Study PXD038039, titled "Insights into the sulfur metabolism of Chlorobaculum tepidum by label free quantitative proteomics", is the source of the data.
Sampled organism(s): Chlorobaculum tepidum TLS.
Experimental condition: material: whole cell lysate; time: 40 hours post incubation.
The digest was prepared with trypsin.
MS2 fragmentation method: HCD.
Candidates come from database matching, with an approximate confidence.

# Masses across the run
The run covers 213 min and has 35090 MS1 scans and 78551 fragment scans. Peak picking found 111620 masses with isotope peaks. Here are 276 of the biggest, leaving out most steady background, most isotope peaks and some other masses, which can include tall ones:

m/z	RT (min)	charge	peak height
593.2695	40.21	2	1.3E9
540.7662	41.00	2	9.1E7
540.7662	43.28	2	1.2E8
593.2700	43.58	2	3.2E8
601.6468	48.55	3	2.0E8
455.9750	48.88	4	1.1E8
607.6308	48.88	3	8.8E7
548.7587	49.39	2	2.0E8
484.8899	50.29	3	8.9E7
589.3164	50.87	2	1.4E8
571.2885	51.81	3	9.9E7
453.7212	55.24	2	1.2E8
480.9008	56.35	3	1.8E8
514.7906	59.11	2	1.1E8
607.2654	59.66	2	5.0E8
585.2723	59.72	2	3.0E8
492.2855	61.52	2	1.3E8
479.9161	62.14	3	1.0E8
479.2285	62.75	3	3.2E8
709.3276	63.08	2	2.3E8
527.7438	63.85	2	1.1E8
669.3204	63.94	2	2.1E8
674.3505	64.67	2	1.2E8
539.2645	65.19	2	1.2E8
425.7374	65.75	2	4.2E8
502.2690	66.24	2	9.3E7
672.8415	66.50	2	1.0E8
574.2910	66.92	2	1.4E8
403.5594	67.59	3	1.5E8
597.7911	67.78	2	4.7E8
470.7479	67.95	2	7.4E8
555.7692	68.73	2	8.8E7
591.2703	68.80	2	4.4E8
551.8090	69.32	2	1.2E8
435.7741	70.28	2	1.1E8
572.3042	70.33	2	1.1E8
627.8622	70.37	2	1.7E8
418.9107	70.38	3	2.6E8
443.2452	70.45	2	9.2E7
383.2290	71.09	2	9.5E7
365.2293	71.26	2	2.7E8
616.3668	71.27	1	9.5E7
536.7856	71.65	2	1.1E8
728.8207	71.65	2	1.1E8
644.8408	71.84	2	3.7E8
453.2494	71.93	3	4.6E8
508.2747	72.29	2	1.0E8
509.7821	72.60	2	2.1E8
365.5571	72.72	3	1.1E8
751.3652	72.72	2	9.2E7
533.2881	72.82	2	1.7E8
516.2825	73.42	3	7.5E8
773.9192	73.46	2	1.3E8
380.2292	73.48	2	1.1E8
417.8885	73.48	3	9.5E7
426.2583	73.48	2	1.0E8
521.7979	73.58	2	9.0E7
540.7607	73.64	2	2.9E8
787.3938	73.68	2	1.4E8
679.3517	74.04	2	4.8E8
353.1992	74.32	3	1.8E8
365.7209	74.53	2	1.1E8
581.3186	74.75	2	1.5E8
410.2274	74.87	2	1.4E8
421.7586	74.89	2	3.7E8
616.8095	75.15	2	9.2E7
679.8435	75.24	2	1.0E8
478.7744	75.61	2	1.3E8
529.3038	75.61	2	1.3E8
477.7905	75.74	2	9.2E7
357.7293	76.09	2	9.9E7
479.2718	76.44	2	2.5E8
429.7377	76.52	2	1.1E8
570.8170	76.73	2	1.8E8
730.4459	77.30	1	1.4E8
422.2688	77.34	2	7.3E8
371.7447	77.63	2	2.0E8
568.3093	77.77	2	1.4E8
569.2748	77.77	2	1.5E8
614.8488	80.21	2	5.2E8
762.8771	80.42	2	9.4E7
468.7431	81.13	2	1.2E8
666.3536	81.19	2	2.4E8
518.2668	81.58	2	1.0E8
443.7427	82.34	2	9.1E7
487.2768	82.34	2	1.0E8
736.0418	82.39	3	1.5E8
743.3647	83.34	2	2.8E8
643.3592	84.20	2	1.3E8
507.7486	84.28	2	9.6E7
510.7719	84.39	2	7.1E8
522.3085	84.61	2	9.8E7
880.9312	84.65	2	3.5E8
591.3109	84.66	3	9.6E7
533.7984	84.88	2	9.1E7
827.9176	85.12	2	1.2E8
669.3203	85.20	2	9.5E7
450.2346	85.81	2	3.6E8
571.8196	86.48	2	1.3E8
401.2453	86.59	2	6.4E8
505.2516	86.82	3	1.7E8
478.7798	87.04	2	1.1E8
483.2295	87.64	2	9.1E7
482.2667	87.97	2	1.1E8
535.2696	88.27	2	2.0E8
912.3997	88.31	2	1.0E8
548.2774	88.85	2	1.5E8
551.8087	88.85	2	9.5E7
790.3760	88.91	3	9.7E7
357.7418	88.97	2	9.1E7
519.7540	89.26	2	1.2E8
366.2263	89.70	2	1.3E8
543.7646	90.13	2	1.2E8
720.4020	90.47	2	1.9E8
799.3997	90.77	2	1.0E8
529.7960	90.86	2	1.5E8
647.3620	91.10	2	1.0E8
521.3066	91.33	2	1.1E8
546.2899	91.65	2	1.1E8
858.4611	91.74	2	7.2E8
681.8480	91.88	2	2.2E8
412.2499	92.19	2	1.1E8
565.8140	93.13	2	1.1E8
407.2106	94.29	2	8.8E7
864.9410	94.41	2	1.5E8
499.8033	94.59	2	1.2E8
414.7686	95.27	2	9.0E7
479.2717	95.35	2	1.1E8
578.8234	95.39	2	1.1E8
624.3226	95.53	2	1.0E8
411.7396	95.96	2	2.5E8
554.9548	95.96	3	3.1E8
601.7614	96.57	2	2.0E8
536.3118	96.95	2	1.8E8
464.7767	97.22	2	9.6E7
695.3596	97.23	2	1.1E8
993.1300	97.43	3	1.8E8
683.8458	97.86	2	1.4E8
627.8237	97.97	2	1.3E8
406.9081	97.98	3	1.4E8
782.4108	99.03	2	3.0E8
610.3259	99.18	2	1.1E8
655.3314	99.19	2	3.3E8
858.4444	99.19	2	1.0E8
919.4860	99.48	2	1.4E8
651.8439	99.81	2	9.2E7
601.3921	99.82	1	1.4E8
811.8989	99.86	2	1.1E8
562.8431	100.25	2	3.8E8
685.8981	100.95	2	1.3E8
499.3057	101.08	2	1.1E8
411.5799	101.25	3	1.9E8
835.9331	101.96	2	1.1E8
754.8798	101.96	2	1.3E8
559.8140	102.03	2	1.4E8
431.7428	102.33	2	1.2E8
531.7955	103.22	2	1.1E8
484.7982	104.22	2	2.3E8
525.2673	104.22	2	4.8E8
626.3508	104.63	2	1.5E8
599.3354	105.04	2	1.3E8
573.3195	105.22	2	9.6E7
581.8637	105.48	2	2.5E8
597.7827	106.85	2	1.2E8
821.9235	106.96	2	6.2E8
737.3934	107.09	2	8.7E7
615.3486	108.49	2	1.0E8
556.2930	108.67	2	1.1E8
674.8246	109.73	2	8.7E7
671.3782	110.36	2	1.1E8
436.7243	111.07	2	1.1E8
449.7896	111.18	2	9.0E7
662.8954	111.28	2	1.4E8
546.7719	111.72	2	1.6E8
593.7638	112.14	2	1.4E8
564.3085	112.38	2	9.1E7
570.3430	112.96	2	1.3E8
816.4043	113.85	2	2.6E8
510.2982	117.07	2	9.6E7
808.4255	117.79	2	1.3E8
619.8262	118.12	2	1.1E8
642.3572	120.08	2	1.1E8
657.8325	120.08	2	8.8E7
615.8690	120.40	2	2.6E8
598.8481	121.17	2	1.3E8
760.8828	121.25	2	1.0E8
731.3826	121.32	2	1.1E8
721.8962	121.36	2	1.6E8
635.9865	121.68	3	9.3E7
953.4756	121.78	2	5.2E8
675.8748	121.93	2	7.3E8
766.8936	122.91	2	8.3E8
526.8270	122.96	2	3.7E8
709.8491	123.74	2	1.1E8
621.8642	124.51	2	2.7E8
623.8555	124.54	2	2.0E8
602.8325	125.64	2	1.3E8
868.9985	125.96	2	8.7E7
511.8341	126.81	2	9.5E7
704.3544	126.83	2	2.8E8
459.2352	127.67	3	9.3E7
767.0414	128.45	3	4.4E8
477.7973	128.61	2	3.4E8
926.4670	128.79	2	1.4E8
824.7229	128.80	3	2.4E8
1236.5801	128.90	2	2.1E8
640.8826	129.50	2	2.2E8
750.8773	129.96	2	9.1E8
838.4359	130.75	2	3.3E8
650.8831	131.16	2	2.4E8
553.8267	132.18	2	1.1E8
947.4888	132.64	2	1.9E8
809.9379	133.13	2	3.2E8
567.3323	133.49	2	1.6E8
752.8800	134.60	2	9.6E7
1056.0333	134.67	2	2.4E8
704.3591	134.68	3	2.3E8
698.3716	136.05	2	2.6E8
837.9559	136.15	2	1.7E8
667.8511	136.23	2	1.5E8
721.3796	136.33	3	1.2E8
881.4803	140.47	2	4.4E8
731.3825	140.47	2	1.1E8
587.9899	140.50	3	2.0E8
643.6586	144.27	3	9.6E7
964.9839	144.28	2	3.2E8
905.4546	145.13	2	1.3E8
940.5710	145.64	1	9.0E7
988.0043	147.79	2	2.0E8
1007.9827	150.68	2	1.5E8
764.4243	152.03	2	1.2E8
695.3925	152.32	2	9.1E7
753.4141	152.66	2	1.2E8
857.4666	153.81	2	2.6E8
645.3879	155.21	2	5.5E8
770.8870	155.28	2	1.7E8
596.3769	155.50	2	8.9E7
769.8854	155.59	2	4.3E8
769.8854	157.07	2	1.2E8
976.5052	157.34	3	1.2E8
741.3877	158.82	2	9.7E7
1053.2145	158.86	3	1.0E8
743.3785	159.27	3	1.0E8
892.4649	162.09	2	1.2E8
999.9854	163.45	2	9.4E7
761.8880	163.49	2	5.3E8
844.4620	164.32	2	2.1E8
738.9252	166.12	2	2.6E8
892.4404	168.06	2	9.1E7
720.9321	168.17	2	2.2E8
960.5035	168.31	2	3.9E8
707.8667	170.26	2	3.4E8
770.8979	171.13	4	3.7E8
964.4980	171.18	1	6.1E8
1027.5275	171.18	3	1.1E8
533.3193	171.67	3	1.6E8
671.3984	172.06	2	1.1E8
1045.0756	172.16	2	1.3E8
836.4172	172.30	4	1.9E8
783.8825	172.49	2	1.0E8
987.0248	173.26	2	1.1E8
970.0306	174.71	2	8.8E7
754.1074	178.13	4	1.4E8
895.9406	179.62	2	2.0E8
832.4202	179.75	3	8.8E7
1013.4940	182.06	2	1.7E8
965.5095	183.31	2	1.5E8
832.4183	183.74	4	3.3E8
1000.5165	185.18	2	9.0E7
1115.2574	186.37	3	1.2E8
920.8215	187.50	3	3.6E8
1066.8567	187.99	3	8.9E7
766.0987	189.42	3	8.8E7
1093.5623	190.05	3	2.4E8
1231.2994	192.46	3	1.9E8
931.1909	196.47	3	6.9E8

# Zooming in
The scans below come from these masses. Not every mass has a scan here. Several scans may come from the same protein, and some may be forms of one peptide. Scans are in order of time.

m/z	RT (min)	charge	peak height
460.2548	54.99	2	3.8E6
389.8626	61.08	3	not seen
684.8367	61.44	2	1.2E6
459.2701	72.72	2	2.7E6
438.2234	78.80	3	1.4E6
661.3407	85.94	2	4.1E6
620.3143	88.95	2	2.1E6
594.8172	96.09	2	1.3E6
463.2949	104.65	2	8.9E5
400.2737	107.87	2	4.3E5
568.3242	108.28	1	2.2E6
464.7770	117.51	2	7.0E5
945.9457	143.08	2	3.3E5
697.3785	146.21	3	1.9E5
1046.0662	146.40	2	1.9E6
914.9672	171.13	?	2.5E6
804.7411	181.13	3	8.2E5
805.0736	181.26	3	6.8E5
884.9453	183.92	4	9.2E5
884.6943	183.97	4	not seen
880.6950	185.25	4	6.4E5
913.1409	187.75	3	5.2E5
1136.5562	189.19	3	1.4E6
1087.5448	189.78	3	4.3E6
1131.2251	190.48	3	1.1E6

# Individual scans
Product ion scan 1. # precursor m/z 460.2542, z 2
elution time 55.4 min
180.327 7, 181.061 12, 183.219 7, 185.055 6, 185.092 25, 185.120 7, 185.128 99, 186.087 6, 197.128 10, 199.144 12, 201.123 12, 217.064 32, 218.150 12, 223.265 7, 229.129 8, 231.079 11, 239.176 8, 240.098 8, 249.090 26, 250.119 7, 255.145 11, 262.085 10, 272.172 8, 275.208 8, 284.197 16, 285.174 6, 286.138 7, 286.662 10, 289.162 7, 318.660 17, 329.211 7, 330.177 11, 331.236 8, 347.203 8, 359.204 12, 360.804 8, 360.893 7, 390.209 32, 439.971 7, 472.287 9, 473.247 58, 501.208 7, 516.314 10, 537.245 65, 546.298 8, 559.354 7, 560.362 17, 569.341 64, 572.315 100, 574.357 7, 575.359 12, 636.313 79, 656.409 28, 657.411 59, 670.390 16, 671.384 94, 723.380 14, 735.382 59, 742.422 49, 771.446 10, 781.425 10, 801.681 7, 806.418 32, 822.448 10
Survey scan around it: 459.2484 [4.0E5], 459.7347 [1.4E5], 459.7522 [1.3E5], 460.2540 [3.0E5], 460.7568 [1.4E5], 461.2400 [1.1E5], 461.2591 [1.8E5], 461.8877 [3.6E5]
Likeliest peptide: LAVVM(+15.99)TNR
Posterior probability: 99%
Peak identities:
y5-CH4SO 572.315
b2 185.128
y6-CH4SO 671.384
y5 636.313
y4 537.245
y6 735.382
y4-CH4SO 473.247
y7-CH4SO 742.422
y7 806.418
y3 390.209
y5 2+ 318.660
b3 284.197
y5-CH4SO 2+ 286.662
y2 289.162

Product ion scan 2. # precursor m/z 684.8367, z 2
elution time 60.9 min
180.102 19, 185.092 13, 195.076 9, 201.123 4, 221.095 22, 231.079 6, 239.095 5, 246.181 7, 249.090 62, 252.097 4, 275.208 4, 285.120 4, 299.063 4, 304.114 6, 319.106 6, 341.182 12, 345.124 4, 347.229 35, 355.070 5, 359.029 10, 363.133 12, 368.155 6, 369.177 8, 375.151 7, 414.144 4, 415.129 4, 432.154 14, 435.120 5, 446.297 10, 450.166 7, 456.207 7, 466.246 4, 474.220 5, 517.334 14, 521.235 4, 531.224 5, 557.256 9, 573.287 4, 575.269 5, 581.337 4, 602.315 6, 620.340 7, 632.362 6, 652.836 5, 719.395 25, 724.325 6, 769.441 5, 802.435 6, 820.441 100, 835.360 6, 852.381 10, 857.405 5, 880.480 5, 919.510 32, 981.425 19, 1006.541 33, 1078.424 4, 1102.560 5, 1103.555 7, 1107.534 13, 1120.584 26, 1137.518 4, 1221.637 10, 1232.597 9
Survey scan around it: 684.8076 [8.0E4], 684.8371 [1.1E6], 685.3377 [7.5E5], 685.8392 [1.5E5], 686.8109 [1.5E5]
Likeliest peptide: unknown

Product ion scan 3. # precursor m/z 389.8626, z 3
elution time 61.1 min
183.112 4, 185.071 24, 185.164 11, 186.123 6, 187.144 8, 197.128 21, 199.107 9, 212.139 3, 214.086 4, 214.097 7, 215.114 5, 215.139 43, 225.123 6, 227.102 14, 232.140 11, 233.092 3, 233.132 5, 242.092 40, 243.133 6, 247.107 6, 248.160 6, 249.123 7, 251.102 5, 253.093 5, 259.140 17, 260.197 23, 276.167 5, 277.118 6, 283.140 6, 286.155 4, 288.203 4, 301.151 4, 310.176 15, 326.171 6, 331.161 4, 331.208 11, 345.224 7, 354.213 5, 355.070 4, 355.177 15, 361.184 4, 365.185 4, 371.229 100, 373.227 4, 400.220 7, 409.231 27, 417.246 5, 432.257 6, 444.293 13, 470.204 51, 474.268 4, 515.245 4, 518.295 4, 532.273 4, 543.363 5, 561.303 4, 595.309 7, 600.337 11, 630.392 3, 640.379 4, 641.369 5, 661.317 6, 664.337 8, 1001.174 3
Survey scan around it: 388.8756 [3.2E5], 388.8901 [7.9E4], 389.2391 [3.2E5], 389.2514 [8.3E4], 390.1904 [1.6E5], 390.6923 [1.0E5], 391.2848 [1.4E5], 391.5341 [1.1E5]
Likeliest peptide: LVFM(+15.99)HDPHR
Posterior probability: 70%
Peak identities:
y3 409.231
a2 185.164
y5 661.317
y5 2+ 331.161

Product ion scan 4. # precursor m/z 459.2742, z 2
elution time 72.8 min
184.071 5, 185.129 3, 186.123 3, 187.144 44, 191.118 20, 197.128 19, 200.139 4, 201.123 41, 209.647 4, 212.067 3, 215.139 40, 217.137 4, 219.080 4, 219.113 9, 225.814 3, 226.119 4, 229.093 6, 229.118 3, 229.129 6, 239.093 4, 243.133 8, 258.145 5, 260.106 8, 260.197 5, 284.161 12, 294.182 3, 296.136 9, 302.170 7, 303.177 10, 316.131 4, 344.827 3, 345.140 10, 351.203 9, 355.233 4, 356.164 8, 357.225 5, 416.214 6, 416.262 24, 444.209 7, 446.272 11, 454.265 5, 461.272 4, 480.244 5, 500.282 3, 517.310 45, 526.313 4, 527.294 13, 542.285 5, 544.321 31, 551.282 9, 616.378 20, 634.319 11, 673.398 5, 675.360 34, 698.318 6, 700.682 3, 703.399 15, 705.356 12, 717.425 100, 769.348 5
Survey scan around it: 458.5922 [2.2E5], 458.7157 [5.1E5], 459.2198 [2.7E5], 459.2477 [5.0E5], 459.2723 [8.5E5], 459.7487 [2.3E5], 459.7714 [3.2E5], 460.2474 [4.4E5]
Likeliest peptide: TVTVASIAR
Posterior probability: 99%
Peak identities:
y7 717.425
y5 517.310
b2 201.123
y6 616.378
b3-H2O 284.161
y4 446.272
b3 302.170
y2-NH3 229.129
internal VAS 258.145
b5-H2O 454.265
y5-NH3 500.282
Another precursor seems to contribute: FAM(+15.99)AEGFK/2 at m/z 458.72, with b2 219.113, y2 294.182, y3 351.203, y4 480.244, y5 551.282, y6 698.318

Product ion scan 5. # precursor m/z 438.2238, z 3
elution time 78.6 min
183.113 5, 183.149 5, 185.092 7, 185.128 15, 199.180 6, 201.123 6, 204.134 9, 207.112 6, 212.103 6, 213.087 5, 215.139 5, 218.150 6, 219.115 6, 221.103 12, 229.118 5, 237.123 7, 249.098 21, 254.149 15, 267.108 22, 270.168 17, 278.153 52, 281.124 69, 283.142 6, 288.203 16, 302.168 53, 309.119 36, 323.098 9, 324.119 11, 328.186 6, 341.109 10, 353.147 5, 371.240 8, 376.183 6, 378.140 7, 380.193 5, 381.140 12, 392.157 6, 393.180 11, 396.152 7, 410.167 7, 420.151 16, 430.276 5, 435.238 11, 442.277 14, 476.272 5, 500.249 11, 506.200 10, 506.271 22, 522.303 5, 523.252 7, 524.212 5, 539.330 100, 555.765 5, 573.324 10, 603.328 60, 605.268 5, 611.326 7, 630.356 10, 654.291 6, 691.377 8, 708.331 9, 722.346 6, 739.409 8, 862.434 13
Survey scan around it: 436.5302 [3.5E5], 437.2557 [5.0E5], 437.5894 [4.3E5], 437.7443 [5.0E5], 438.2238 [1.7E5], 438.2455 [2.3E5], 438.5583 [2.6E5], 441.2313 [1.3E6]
Likeliest peptide: ALEHEQVLDMK
Posterior probability: 99%
Peak identities:
y2 278.153
b2 185.128
y7 862.434
y8 2+ 500.249
y3 393.180
b6 708.331
y9-H2O 2+ 555.765

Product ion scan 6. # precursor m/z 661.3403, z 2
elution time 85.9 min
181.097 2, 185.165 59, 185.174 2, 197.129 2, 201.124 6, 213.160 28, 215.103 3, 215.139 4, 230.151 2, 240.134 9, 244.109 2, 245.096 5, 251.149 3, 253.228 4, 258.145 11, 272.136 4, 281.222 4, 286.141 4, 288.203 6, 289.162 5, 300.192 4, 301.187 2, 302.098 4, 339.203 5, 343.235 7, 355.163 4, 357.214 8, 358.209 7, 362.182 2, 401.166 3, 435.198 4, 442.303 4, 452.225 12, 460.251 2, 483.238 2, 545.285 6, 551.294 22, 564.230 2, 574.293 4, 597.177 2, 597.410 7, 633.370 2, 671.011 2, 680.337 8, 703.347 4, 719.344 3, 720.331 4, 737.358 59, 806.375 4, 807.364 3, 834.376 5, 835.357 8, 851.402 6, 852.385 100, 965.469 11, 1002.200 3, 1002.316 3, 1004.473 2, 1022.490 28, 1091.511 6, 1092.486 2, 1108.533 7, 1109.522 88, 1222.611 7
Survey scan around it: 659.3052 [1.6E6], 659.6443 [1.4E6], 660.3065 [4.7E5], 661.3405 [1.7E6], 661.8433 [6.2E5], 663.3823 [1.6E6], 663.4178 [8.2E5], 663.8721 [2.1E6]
Likeliest peptide: VLSGLN(+0.98)GEVYNR
Posterior probability: 99%
Peak identities:
y7 852.385
y10 1109.522
y6 737.358
a2 185.165
y9 1022.490
b2 213.160
y4 551.294
y3 452.225
y8 965.469
internal LSG 258.145
internal LSG-H2O 240.134
y7-NH3 835.357
y5 680.337
b4 357.214
y11 1222.611
internal LS 201.124
y10-H2O 1091.511
y7-H2O 834.376
b4-H2O 339.203
y2 289.162
y3-NH3 435.198
y6-NH3 720.331
y2-NH3 272.136
internal N(+0.98)GE 302.098
b3 300.192
internal GLN(+0.98) 286.141
internal N(+0.98)GEV 401.166
y6-H2O 719.344
y10-NH3 1092.486
y8 2+ 483.238
y9-H2O 1004.473

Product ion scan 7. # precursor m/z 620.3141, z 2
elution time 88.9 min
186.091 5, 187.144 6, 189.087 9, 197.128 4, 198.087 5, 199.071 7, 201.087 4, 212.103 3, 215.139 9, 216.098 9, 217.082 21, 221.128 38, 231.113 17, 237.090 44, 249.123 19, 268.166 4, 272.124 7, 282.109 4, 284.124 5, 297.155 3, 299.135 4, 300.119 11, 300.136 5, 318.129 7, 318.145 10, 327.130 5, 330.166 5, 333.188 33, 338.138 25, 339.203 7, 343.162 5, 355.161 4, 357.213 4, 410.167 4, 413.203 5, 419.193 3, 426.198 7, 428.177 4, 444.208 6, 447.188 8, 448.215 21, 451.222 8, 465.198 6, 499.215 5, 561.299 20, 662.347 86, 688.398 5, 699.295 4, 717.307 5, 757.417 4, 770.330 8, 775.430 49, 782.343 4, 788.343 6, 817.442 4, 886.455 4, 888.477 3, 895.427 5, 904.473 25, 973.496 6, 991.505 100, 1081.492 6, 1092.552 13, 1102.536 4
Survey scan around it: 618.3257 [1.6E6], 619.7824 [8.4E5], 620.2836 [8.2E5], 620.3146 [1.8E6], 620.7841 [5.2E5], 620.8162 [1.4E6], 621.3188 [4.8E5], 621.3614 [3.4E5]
Likeliest peptide: FTSEITIDASR
Posterior probability: 99%
Peak identities:
y9 991.505
y6 662.347
y7 775.430
a2 221.128
y3 333.188
y8 904.473
y4 448.215
internal SE 217.082
y5 561.299
b2 249.123
b2-H2O 231.113
y10 1092.552
internal TSE-H2O 300.119
b3-H2O 318.145
internal IT 215.139
internal TS 189.087
b4-H2O 447.188
internal TSE 318.129
internal SE-H2O 199.071
internal IT-CO 187.144
y9-H2O 973.496
b4 465.198
internal SEI 330.166
internal IT-H2O 197.128
y7-H2O 757.417
y8-H2O 886.455
Another precursor seems to contribute: GASETAEAAITAM(+15.99)/2 at m/z 619.78, with b3 216.098, y2 237.090, y3 338.138, y4 451.222, b8 717.307, b9 788.343

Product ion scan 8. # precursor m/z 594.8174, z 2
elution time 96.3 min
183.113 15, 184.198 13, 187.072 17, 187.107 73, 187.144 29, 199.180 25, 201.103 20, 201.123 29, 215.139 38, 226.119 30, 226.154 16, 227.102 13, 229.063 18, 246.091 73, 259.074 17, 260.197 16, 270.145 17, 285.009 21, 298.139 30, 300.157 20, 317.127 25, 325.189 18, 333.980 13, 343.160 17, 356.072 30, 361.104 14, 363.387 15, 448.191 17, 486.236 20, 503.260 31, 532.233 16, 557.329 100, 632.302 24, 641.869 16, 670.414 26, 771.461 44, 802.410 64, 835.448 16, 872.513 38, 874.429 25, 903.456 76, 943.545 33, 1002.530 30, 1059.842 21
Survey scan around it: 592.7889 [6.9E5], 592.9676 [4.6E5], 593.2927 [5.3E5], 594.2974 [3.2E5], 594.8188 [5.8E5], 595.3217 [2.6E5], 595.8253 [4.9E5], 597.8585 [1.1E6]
Likeliest peptide: MNATTLPEALK
Posterior probability: 99%
Peak identities:
y5 557.329
b2 246.091
y7 771.461
y8 872.513
y9 943.545
internal PEA 298.139
y6 670.414
b3 317.127
b6 632.302
b2-NH3 229.063
y2 260.197

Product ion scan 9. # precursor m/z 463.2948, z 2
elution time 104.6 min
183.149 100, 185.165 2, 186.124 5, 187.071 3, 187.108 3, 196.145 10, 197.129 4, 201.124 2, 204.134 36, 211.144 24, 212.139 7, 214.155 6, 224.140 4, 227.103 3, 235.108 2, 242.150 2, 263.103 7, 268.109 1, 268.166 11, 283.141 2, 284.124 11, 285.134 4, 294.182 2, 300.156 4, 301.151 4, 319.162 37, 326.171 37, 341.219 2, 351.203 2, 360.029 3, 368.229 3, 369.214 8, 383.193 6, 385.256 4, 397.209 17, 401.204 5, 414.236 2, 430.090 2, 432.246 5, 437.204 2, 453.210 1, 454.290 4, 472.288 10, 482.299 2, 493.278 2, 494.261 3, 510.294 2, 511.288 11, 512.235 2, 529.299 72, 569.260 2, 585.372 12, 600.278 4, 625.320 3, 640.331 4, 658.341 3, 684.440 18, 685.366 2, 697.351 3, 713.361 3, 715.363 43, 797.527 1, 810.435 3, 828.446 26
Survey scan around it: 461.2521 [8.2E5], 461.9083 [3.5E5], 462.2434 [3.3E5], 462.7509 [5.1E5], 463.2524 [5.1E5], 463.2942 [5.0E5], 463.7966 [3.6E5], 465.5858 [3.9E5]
Likeliest peptide: QIVLSPLR
Posterior probability: 90%
Peak identities:
y6 684.440
y5 585.372
y4 472.288
a2 214.155
b2-H2O 224.140
y3 385.256
precursor-H2O 2+ 454.290
y3-NH3 368.229
b2 242.150
b3 341.219
y7 797.527

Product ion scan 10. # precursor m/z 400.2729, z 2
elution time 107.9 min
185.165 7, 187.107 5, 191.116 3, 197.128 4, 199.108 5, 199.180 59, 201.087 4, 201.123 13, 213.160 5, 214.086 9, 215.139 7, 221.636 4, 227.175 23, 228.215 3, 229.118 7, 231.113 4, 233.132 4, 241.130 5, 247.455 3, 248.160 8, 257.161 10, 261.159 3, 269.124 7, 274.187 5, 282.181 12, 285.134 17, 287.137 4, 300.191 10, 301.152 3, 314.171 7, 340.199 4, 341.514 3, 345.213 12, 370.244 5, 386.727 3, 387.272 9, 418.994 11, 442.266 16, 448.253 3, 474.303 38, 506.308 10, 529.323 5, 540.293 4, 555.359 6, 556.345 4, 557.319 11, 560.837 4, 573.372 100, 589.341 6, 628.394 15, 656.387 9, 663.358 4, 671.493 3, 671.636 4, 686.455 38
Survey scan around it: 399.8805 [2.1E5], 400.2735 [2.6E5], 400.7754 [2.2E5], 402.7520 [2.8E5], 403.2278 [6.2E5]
Likeliest peptide: ILVSLVR
Posterior probability: 99%
Peak identities:
y5 573.372
a2 199.180
y4 474.303
y6 686.455
b2 227.175
internal SL 201.123
internal LVS-H2O 282.181
y2-NH3 257.161
internal LVS 300.191
y3 387.272
internal LV-CO 185.165
y5-H2O 555.359
internal LV 213.160
internal VS 187.107
y3-NH3 370.244
y2 274.187
y5-NH3 556.345

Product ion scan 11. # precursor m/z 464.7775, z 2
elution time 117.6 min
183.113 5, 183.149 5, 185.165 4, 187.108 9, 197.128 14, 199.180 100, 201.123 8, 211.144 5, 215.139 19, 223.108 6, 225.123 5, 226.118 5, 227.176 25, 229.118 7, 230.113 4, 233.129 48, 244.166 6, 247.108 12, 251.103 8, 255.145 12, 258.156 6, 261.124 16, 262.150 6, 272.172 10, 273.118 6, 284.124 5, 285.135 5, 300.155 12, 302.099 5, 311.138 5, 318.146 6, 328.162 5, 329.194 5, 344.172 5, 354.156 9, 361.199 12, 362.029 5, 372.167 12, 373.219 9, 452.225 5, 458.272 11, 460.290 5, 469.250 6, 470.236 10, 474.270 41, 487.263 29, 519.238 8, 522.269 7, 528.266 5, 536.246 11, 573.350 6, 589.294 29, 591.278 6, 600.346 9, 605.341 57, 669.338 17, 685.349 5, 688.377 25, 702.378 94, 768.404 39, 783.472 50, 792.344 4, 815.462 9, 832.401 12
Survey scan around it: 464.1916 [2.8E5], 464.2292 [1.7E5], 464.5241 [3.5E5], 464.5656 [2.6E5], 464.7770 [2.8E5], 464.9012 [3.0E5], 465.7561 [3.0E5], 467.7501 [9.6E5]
Likeliest peptide: LILDALDR
Posterior probability: 98%
Peak identities:
a2 199.180
y6 702.378
y4 474.270
y5 589.294
b2 227.176
internal LDA 300.155
y7 815.462
y2-NH3 273.118
y6-NH3 685.349

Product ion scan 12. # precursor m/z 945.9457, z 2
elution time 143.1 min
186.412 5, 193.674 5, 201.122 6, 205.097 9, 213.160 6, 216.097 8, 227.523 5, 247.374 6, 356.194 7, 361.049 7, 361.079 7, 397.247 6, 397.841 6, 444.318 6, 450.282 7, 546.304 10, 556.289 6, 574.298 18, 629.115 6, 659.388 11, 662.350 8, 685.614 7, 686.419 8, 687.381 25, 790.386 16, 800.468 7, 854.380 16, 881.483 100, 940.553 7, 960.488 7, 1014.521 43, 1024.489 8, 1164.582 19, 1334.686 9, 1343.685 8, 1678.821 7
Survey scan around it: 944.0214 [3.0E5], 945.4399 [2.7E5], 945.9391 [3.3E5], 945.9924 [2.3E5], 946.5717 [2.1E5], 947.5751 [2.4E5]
Likeliest peptide: unknown

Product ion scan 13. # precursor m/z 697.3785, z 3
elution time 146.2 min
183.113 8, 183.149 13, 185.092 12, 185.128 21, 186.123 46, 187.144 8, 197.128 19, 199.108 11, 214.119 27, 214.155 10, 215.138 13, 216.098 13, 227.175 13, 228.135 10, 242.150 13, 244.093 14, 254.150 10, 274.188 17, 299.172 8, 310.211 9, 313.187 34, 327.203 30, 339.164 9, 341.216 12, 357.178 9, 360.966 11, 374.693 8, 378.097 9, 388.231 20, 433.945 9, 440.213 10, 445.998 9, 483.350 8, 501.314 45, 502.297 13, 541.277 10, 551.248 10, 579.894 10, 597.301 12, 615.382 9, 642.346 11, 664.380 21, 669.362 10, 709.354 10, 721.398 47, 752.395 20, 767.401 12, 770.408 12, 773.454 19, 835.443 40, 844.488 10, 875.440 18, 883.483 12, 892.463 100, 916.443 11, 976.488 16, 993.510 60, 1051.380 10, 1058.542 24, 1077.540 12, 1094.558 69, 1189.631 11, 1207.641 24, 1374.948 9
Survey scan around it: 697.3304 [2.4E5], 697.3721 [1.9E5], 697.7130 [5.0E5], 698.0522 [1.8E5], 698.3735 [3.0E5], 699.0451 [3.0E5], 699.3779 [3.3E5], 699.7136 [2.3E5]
Likeliest peptide: AIQINETLLTTGNGYLNVR
Posterior probability: 99%
Peak identities:
y8 892.463
y10 1094.558
y9 993.510
y6 721.398
internal NV-CO 186.123
y4 501.314
y7 835.443
b3 313.187
internal LNV 327.203
internal NV 214.119
y11 1207.641
y5 664.380
b2 185.128
b7-H2O 752.395
y3 388.231
internal TL-H2O 197.128
y8-NH3 875.440
y2 274.188
y9-NH3 976.488
internal NE 244.093
internal LL 227.175
internal NE-CO 216.098
internal TL 215.138
internal IQ 242.150
y14-NH3 2+ 767.401
y10-NH3 1077.540
b7 770.408
b8 883.483
y11-H2O 1189.631
internal IN 228.135
internal IQ-CO 214.155
b6 669.362
internal INE 357.178
internal INE-H2O 339.164
internal TL-CO 187.144

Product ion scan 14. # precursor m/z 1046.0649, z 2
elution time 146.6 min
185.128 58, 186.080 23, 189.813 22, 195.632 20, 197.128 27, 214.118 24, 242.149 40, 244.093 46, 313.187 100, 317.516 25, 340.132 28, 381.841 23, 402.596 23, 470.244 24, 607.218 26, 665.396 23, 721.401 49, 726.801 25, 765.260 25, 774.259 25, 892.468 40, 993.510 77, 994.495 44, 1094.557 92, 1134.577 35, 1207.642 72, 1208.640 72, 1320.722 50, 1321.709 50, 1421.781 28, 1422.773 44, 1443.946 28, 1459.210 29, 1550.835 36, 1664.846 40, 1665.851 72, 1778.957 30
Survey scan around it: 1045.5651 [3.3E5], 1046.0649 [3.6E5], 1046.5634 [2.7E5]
Likeliest peptide: AIQINETLLTTGNGYLNVR as its M+1 isotope
Posterior probability: 95%
Peak identities:
b3 313.187
y10 1094.557
y9 993.510
y15 M+1 1665.851
y11 M+1 1208.640
y11 1207.642
b2 185.128
y12 1320.722
y6 721.401
internal NE 244.093
y13 M+1 1422.773
y8 892.468
y15 1664.846
internal IQ 242.149
y14 1550.835
y13 1421.781
internal NV 214.118

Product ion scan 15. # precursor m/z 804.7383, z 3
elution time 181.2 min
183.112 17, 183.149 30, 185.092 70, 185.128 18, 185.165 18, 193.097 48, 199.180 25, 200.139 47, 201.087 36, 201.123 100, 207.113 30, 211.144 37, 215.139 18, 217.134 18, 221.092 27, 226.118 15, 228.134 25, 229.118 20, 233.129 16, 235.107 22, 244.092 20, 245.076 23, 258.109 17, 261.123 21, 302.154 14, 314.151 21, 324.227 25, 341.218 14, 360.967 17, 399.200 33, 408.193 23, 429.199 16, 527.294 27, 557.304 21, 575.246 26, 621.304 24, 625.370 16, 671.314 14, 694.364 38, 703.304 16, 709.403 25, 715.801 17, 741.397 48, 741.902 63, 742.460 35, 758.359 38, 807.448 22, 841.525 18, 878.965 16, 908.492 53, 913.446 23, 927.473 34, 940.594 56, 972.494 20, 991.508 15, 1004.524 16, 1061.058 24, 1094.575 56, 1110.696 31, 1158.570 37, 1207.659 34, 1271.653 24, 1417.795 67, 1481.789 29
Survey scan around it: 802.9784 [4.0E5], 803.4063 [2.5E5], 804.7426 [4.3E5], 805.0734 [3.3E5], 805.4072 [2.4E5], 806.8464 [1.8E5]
Likeliest peptide: DIPSFGADGAPLLWTLHELGM(+15.99)R
Posterior probability: 90%
Peak identities:
a2 201.123
y12-CH4SO 1417.795
y12 2+ M+1 741.902
y9-CH4SO 1094.575
y8-CH4SO 908.492
y12 2+ 741.397
y6-CH4SO 694.364
y6 758.359
y9 1158.570
y10-CH4SO 1207.659
y12 1481.789
y12-CH4SO 2+ 709.403
y10 1271.653
y5 621.304
y7-CH4SO 807.448
y5-CH4SO 557.304
b2 229.118
y8 972.494
y18-H2O 2+ 991.508

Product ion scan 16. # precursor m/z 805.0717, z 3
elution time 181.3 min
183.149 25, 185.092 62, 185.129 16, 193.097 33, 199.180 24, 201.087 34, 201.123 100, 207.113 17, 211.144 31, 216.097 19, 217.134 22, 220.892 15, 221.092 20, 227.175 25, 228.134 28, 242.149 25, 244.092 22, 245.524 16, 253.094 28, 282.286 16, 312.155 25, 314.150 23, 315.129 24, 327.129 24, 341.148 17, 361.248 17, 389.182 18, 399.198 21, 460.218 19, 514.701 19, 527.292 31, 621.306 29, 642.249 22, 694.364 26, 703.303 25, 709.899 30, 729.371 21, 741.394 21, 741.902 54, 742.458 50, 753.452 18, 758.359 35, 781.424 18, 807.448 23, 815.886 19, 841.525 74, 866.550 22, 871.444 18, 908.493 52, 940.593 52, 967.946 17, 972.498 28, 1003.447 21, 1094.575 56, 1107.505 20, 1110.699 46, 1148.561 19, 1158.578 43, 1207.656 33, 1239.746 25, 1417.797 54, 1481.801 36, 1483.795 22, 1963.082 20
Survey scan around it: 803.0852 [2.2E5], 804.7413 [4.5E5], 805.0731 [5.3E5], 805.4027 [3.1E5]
Likeliest peptide: DIPSFGADGAPLLWTLHELGM(+15.99)R as its M+1 isotope
Posterior probability: 90%
Peak identities:
a2 201.123
y9-CH4SO 1094.575
y12-CH4SO 1417.797
y8-CH4SO 908.493
y9 1158.578
y12 1481.801
y6 758.359
y10-CH4SO 1207.656
y5 621.306
y8 972.498
y6-CH4SO 694.364
y7-CH4SO 807.448
y7 871.444

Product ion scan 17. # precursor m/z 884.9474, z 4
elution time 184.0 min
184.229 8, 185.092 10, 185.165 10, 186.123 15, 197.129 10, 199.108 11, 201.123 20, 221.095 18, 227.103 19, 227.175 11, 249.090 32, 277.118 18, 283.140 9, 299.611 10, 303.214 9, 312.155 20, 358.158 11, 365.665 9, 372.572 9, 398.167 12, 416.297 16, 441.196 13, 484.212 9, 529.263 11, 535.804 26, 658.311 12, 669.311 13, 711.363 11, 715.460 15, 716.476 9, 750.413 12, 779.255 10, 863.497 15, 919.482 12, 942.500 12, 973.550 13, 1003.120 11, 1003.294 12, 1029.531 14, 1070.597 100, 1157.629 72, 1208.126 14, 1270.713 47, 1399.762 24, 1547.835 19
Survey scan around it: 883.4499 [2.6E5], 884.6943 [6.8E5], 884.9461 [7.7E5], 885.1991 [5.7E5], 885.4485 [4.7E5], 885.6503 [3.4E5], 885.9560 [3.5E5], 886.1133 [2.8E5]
Likeliest peptide: M(+15.99)TGSSLLDDGKPVDELDSLFELSPEEWLLRK as its M+1 isotope
Posterior probability: 90%
Peak identities:
y8 1070.597
y9 1157.629
y10 1270.713
b2 249.090
y8 2+ 535.804
y11 1399.762
internal SL 201.123
internal PVD 312.155
internal PE 227.103
internal FE 277.118
a2 221.095
y3 416.297
internal GK 186.123
y5 715.460
y20 2+ 1208.126
internal PVDE 441.196
y7 973.550
internal PVDELD 669.311
internal LL 227.175
internal PE-CO 199.108
b6-CH4SO 529.263
internal PV 197.129
b2-CH4SO 185.092
y2 303.214

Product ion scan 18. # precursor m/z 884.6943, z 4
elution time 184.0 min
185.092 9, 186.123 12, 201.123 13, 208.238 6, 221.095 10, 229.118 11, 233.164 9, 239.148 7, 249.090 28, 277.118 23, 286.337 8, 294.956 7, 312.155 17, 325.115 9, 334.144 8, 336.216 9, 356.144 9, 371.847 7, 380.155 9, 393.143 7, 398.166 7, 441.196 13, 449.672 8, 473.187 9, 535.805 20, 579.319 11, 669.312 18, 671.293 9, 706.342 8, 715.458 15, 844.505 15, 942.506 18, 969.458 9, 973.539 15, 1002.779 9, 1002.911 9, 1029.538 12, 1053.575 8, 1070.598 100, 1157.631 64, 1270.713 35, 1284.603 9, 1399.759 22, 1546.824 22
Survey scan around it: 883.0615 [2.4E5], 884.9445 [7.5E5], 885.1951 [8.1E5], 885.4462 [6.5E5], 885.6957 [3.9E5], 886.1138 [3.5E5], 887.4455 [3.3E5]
Likeliest peptide: M(+15.99)TGSSLLDDGKPVDELDSLFELSPEEWLLRK
Posterior probability: 90%
Peak identities:
y8 1070.598
y9 1157.631
y10 1270.713
b2 249.090
internal FE 277.118
y12 1546.824
y11 1399.759
y8 2+ 535.805
internal PVDELD 669.312
internal PVD 312.155
y7 973.539
y5 715.458
y6 844.505
internal PVDE 441.196
internal SL 201.123
internal GK 186.123
y9 2+ 579.319
internal LD 229.118
a2 221.095
internal DELD 473.187
internal PEE 356.144
b2-CH4SO 185.092
y8-NH3 1053.575
b7 706.342
b4 393.143

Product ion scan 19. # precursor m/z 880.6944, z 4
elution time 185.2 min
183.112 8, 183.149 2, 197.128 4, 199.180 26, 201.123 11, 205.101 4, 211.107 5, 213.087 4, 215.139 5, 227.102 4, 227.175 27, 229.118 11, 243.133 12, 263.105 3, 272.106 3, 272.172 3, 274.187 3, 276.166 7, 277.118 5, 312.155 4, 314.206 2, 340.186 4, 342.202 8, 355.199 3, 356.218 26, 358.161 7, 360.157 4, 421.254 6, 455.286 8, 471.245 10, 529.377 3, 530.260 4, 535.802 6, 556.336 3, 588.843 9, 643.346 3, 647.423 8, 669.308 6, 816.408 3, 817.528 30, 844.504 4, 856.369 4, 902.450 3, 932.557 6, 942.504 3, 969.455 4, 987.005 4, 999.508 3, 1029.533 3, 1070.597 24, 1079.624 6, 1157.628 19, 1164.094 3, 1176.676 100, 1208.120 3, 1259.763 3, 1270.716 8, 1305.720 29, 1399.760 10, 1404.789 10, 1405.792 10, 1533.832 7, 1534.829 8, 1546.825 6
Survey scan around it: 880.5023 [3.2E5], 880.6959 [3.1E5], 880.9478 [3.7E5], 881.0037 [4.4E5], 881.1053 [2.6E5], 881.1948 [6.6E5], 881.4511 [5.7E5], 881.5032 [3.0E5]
Against scan 18, the neutral mass is about 16.00 Da lighter. The peaks in common include scan 18's y6, y8, y8 2+, y9, y10, y11 and y12.
Likeliest peptide: MTGSSLLDDGKPVDELDSLFELSPEEWLLRK
Posterior probability: 90%
Peak identities:
y8 1070.597
y9 1157.628
y11 1399.760
y10 1270.716
y12 1546.825
y8 2+ 535.802
a2 205.101
y6 844.504
y20 2+ 1208.120
b3-H2O 272.106
y4 529.377

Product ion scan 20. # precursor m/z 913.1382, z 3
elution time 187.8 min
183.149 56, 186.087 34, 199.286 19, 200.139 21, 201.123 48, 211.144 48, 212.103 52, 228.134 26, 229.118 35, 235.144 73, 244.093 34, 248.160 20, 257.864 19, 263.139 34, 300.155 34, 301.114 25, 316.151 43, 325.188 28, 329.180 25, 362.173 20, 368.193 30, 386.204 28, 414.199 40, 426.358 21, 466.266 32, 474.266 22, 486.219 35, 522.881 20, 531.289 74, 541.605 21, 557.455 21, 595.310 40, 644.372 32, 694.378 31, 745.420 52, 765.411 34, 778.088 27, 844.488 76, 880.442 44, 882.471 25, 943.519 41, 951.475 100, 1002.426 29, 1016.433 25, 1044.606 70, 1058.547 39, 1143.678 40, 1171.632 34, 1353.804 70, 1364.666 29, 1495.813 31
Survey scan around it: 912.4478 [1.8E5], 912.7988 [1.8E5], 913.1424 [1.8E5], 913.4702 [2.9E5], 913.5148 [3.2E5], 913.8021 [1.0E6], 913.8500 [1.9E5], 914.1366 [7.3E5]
Likeliest peptide: M(+15.99)TSYKPEYLIPNLLDLVAEGEGLR
Posterior probability: 90%
Peak identities:
y5 531.289
y9 943.519
y10 1058.547
y11 1171.632
y14 1495.813
b8 1016.433
y4 474.266
Another precursor seems to contribute: YVSLDLGQLSANLGGADIADAVEAFTK/3 at m/z 913.47, with y2 248.160, b2 263.139, y4 466.266, y5 595.310, y6 694.378, y7 765.411, y8 880.442, y9 951.475, y14 1364.666

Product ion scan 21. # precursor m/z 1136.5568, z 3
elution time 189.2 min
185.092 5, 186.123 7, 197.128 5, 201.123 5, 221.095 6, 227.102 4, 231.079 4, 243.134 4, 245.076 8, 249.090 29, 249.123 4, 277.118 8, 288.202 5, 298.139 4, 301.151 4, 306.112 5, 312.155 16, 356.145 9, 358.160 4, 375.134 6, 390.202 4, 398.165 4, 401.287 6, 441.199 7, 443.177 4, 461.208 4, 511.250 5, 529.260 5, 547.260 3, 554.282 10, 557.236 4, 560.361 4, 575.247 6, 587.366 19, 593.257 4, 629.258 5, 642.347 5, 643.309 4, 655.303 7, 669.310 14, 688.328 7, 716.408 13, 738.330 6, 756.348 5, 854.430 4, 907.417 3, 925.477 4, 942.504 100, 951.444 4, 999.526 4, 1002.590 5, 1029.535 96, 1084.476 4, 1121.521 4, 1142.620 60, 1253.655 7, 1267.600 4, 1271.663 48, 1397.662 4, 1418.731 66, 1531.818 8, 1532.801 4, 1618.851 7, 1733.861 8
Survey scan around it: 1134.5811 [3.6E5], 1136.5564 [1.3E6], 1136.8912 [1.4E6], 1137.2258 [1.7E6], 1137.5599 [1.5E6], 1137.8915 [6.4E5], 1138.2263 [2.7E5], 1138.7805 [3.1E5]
Compared with scan 18, this peptide measures about 128.10 Da lighter. The peaks in common include that scan's b2. Moved by the same mass: scan 18's y5 to 587.366 (y4 here), y6 to 716.408 (y5 here), y8 to 942.504 (y7 here), y9 to 1029.535 (y8 here), y10 to 1142.620 (y9 here).
Likeliest peptide: M(+15.99)TGSSLLDDGKPVDELDSLFELSPEEWLLR
Posterior probability: 99%
Peak identities:
y7 942.504
y8 1029.535
y11 1418.731
y9 1142.620
y10 1271.663
b2 249.090
y4 587.366
internal PVD 312.155
internal PVDELD 669.310
y5 716.408
internal PVDEL 554.282
internal PEE 356.145
internal DE 245.076
internal FE 277.118
y14 1733.861
y12 1531.818
y10-H2O 1253.655
y13 1618.851
b7-H2O 688.328
internal PVDE 441.199
internal GK 186.123
b6-H2O 575.247
b4-H2O 375.134
a2 221.095
y3 401.287
b7-CH4SO 642.347
b6-CH4SO 529.260
y2 288.202
internal PV 197.128
b3 306.112
internal SL 201.123
b2-CH4SO 185.092
internal EL 243.134
internal DEL 358.160
b2-H2O 231.079
internal PE 227.102
y7-NH3 925.477
internal FE-CO 249.123
internal LFE 390.202
internal SPEE 443.177
b11 1121.521
internal DGK 301.151
b6 593.257

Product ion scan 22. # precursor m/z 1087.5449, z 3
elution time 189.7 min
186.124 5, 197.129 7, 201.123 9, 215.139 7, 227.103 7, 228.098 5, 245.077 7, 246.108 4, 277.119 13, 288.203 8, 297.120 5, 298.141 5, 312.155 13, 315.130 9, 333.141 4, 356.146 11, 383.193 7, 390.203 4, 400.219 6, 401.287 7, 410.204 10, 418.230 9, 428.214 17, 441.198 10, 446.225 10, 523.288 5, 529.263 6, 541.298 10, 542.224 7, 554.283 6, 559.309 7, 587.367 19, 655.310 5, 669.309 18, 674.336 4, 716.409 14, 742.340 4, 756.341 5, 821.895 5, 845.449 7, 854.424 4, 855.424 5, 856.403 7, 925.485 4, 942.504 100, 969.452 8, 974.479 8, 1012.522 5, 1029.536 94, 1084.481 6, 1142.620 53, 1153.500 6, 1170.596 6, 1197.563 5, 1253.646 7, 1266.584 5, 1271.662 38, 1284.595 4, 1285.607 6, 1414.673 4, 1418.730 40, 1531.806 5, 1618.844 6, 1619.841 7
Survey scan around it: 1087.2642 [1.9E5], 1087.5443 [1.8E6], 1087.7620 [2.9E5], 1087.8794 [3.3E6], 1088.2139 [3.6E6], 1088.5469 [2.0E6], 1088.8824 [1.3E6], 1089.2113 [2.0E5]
Compared with scan 21, this peptide measures about 147.04 Da lighter. The peaks in common include scan 21's y5, y7, y8, y9, y10, y11, y12 and y13. Moved by the same mass: that scan's b6 to 446.225 (b5 here), b11 to 974.479 (b10 here).
Likeliest peptide: TGSSLLDDGKPVDELDSLFELSPEEWLLR
Posterior probability: 99%
Peak identities:
y7 942.504
y8 1029.536
y9 1142.620
y11 1418.730
y10 1271.662
y4 587.367
internal PVDELD 669.309
b5-H2O 428.214
y5 716.409
internal FE 277.119
internal PVD 312.155
internal PEE 356.146
b5 446.225
internal PVDE 441.198
b6-H2O 541.298
b4-H2O 315.130
a5 418.230
internal SL 201.123
b10 974.479
y2 288.203
internal DE 245.077
internal PE 227.103
internal PEEW 542.224
internal PV 197.129
y3 401.287
b6 559.309
y13 M+1 1619.841
y10-H2O 1253.646
y6 845.449
b17-H2O 2+ 856.403
internal PVDEL 554.283
b12 1170.596
y13 1618.844
internal GK 186.124
b16 2+ 821.895
b3-H2O 228.098
internal PEEWL 655.310
y12 1531.806
b7 674.336
internal LFE 390.203
b4 333.141
b3 246.108
y7-NH3 925.485
b14 1414.673

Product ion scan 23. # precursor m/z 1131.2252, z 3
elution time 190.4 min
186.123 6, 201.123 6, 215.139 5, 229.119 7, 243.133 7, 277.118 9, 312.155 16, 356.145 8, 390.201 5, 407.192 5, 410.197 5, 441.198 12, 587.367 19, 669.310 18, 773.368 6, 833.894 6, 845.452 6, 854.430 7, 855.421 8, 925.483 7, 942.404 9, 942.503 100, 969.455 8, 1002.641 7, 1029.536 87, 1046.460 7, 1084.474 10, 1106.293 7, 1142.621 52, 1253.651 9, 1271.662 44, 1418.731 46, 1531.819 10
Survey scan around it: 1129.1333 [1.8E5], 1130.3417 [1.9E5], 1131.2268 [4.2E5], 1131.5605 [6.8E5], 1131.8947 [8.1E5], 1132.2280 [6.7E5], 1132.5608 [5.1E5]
Compared with scan 21, the neutral mass is about 15.99 Da lighter. Recurring here: that scan's y4, y7, y8, y9, y10, y11 and y12.
Likeliest peptide: MTGSSLLDDGKPVDELDSLFELSPEEWLLR
Posterior probability: 90%
Peak identities:
y7 942.503
y8 1029.536
y9 1142.621
y11 1418.731
y10 1271.662
y4 587.367
internal PVDELD 669.310
internal PVD 312.155
internal PVDE 441.198
y12 1531.819
internal FE 277.118
y10-H2O 1253.651
internal PEE 356.145
internal EL 243.133
y7-NH3 925.483
internal LD 229.119
y6 845.452
internal SL 201.123
internal GK 186.123
internal EL-CO 215.139
internal LFE 390.201

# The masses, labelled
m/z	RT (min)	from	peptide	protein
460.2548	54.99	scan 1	LAVVM(+15.99)TNR	Glycosyl hydrolase, family 65 (Q8KE52)
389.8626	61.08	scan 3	LVFM(+15.99)HDPHR (uncertain)	Glycosyl hydrolase, family 65 (Q8KE52), if the peptide is right
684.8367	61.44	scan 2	unknown	-
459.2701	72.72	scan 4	TVTVASIAR	Sigma-54-dependent transcriptional regulator (Q8KG60)
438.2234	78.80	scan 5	ALEHEQVLDMK	Glycosyl hydrolase, family 65 (Q8KE52)
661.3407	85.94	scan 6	VLSGLN(+0.98)GEVYNR	Glycosyl hydrolase, family 65 (Q8KE52)
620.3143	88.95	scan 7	FTSEITIDASR	Glycosyl hydrolase, family 65 (Q8KE52)
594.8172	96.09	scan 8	MNATTLPEALK	Sigma-54-dependent transcriptional regulator (Q8KG60)
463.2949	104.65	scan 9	QIVLSPLR	Sigma-54-dependent transcriptional regulator (Q8KG60)
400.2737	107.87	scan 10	ILVSLVR	Schlafen AlbA-2 domain-containing protein (Q4W543)
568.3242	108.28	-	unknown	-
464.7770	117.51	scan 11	LILDALDR	Sigma-54-dependent transcriptional regulator (Q8KG60)
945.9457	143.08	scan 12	unknown	-
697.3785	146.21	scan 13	AIQINETLLTTGNGYLNVR	Glycosyl hydrolase, family 65 (Q8KE52)
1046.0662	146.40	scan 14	AIQINETLLTTGNGYLNVR as its M+1 isotope	Glycosyl hydrolase, family 65 (Q8KE52)
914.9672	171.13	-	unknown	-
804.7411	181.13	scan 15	DIPSFGADGAPLLWTLHELGM(+15.99)R	Sigma-54-dependent transcriptional regulator (Q8KG60)
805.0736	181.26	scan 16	DIPSFGADGAPLLWTLHELGM(+15.99)R as its M+1 isotope	Sigma-54-dependent transcriptional regulator (Q8KG60)
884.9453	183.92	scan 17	M(+15.99)TGSSLLDDGKPVDELDSLFELSPEEWLLRK as its M+1 isotope	Glycosyl hydrolase, family 65 (Q8KE52)
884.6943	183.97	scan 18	M(+15.99)TGSSLLDDGKPVDELDSLFELSPEEWLLRK	Glycosyl hydrolase, family 65 (Q8KE52)
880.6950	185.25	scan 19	MTGSSLLDDGKPVDELDSLFELSPEEWLLRK	Glycosyl hydrolase, family 65 (Q8KE52)
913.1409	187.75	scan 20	M(+15.99)TSYKPEYLIPNLLDLVAEGEGLR	Schlafen AlbA-2 domain-containing protein (Q4W543)
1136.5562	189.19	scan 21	M(+15.99)TGSSLLDDGKPVDELDSLFELSPEEWLLR	Glycosyl hydrolase, family 65 (Q8KE52)
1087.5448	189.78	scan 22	TGSSLLDDGKPVDELDSLFELSPEEWLLR	Glycosyl hydrolase, family 65 (Q8KE52)
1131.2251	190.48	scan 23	MTGSSLLDDGKPVDELDSLFELSPEEWLLR	Glycosyl hydrolase, family 65 (Q8KE52)

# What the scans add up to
- Scans 1, 5, 6, 7, 13, 14, 17, 18, 19, 21, 22 and 23: 8 peptides of Glycosyl hydrolase, family 65 (CT0838, Q8KE52). These scans cover residues 1-31, 40-58, 113-123, 174-185, 248-258 and 267-274 of its 791 residues. Scan 3 may belong here too.
- Scans 4, 8, 9, 11, 15 and 16: 5 peptides of Sigma-54-dependent transcriptional regulator (CT0108, Q8KG60). These scans cover residues 22-32, 114-152 and 678-685 of its 723 residues.
- Scans 10 and 20: 2 peptides of Schlafen AlbA-2 domain-containing protein (CT1393, Q4W543). These scans cover residues 1-24 and 200-206 of its 226 residues.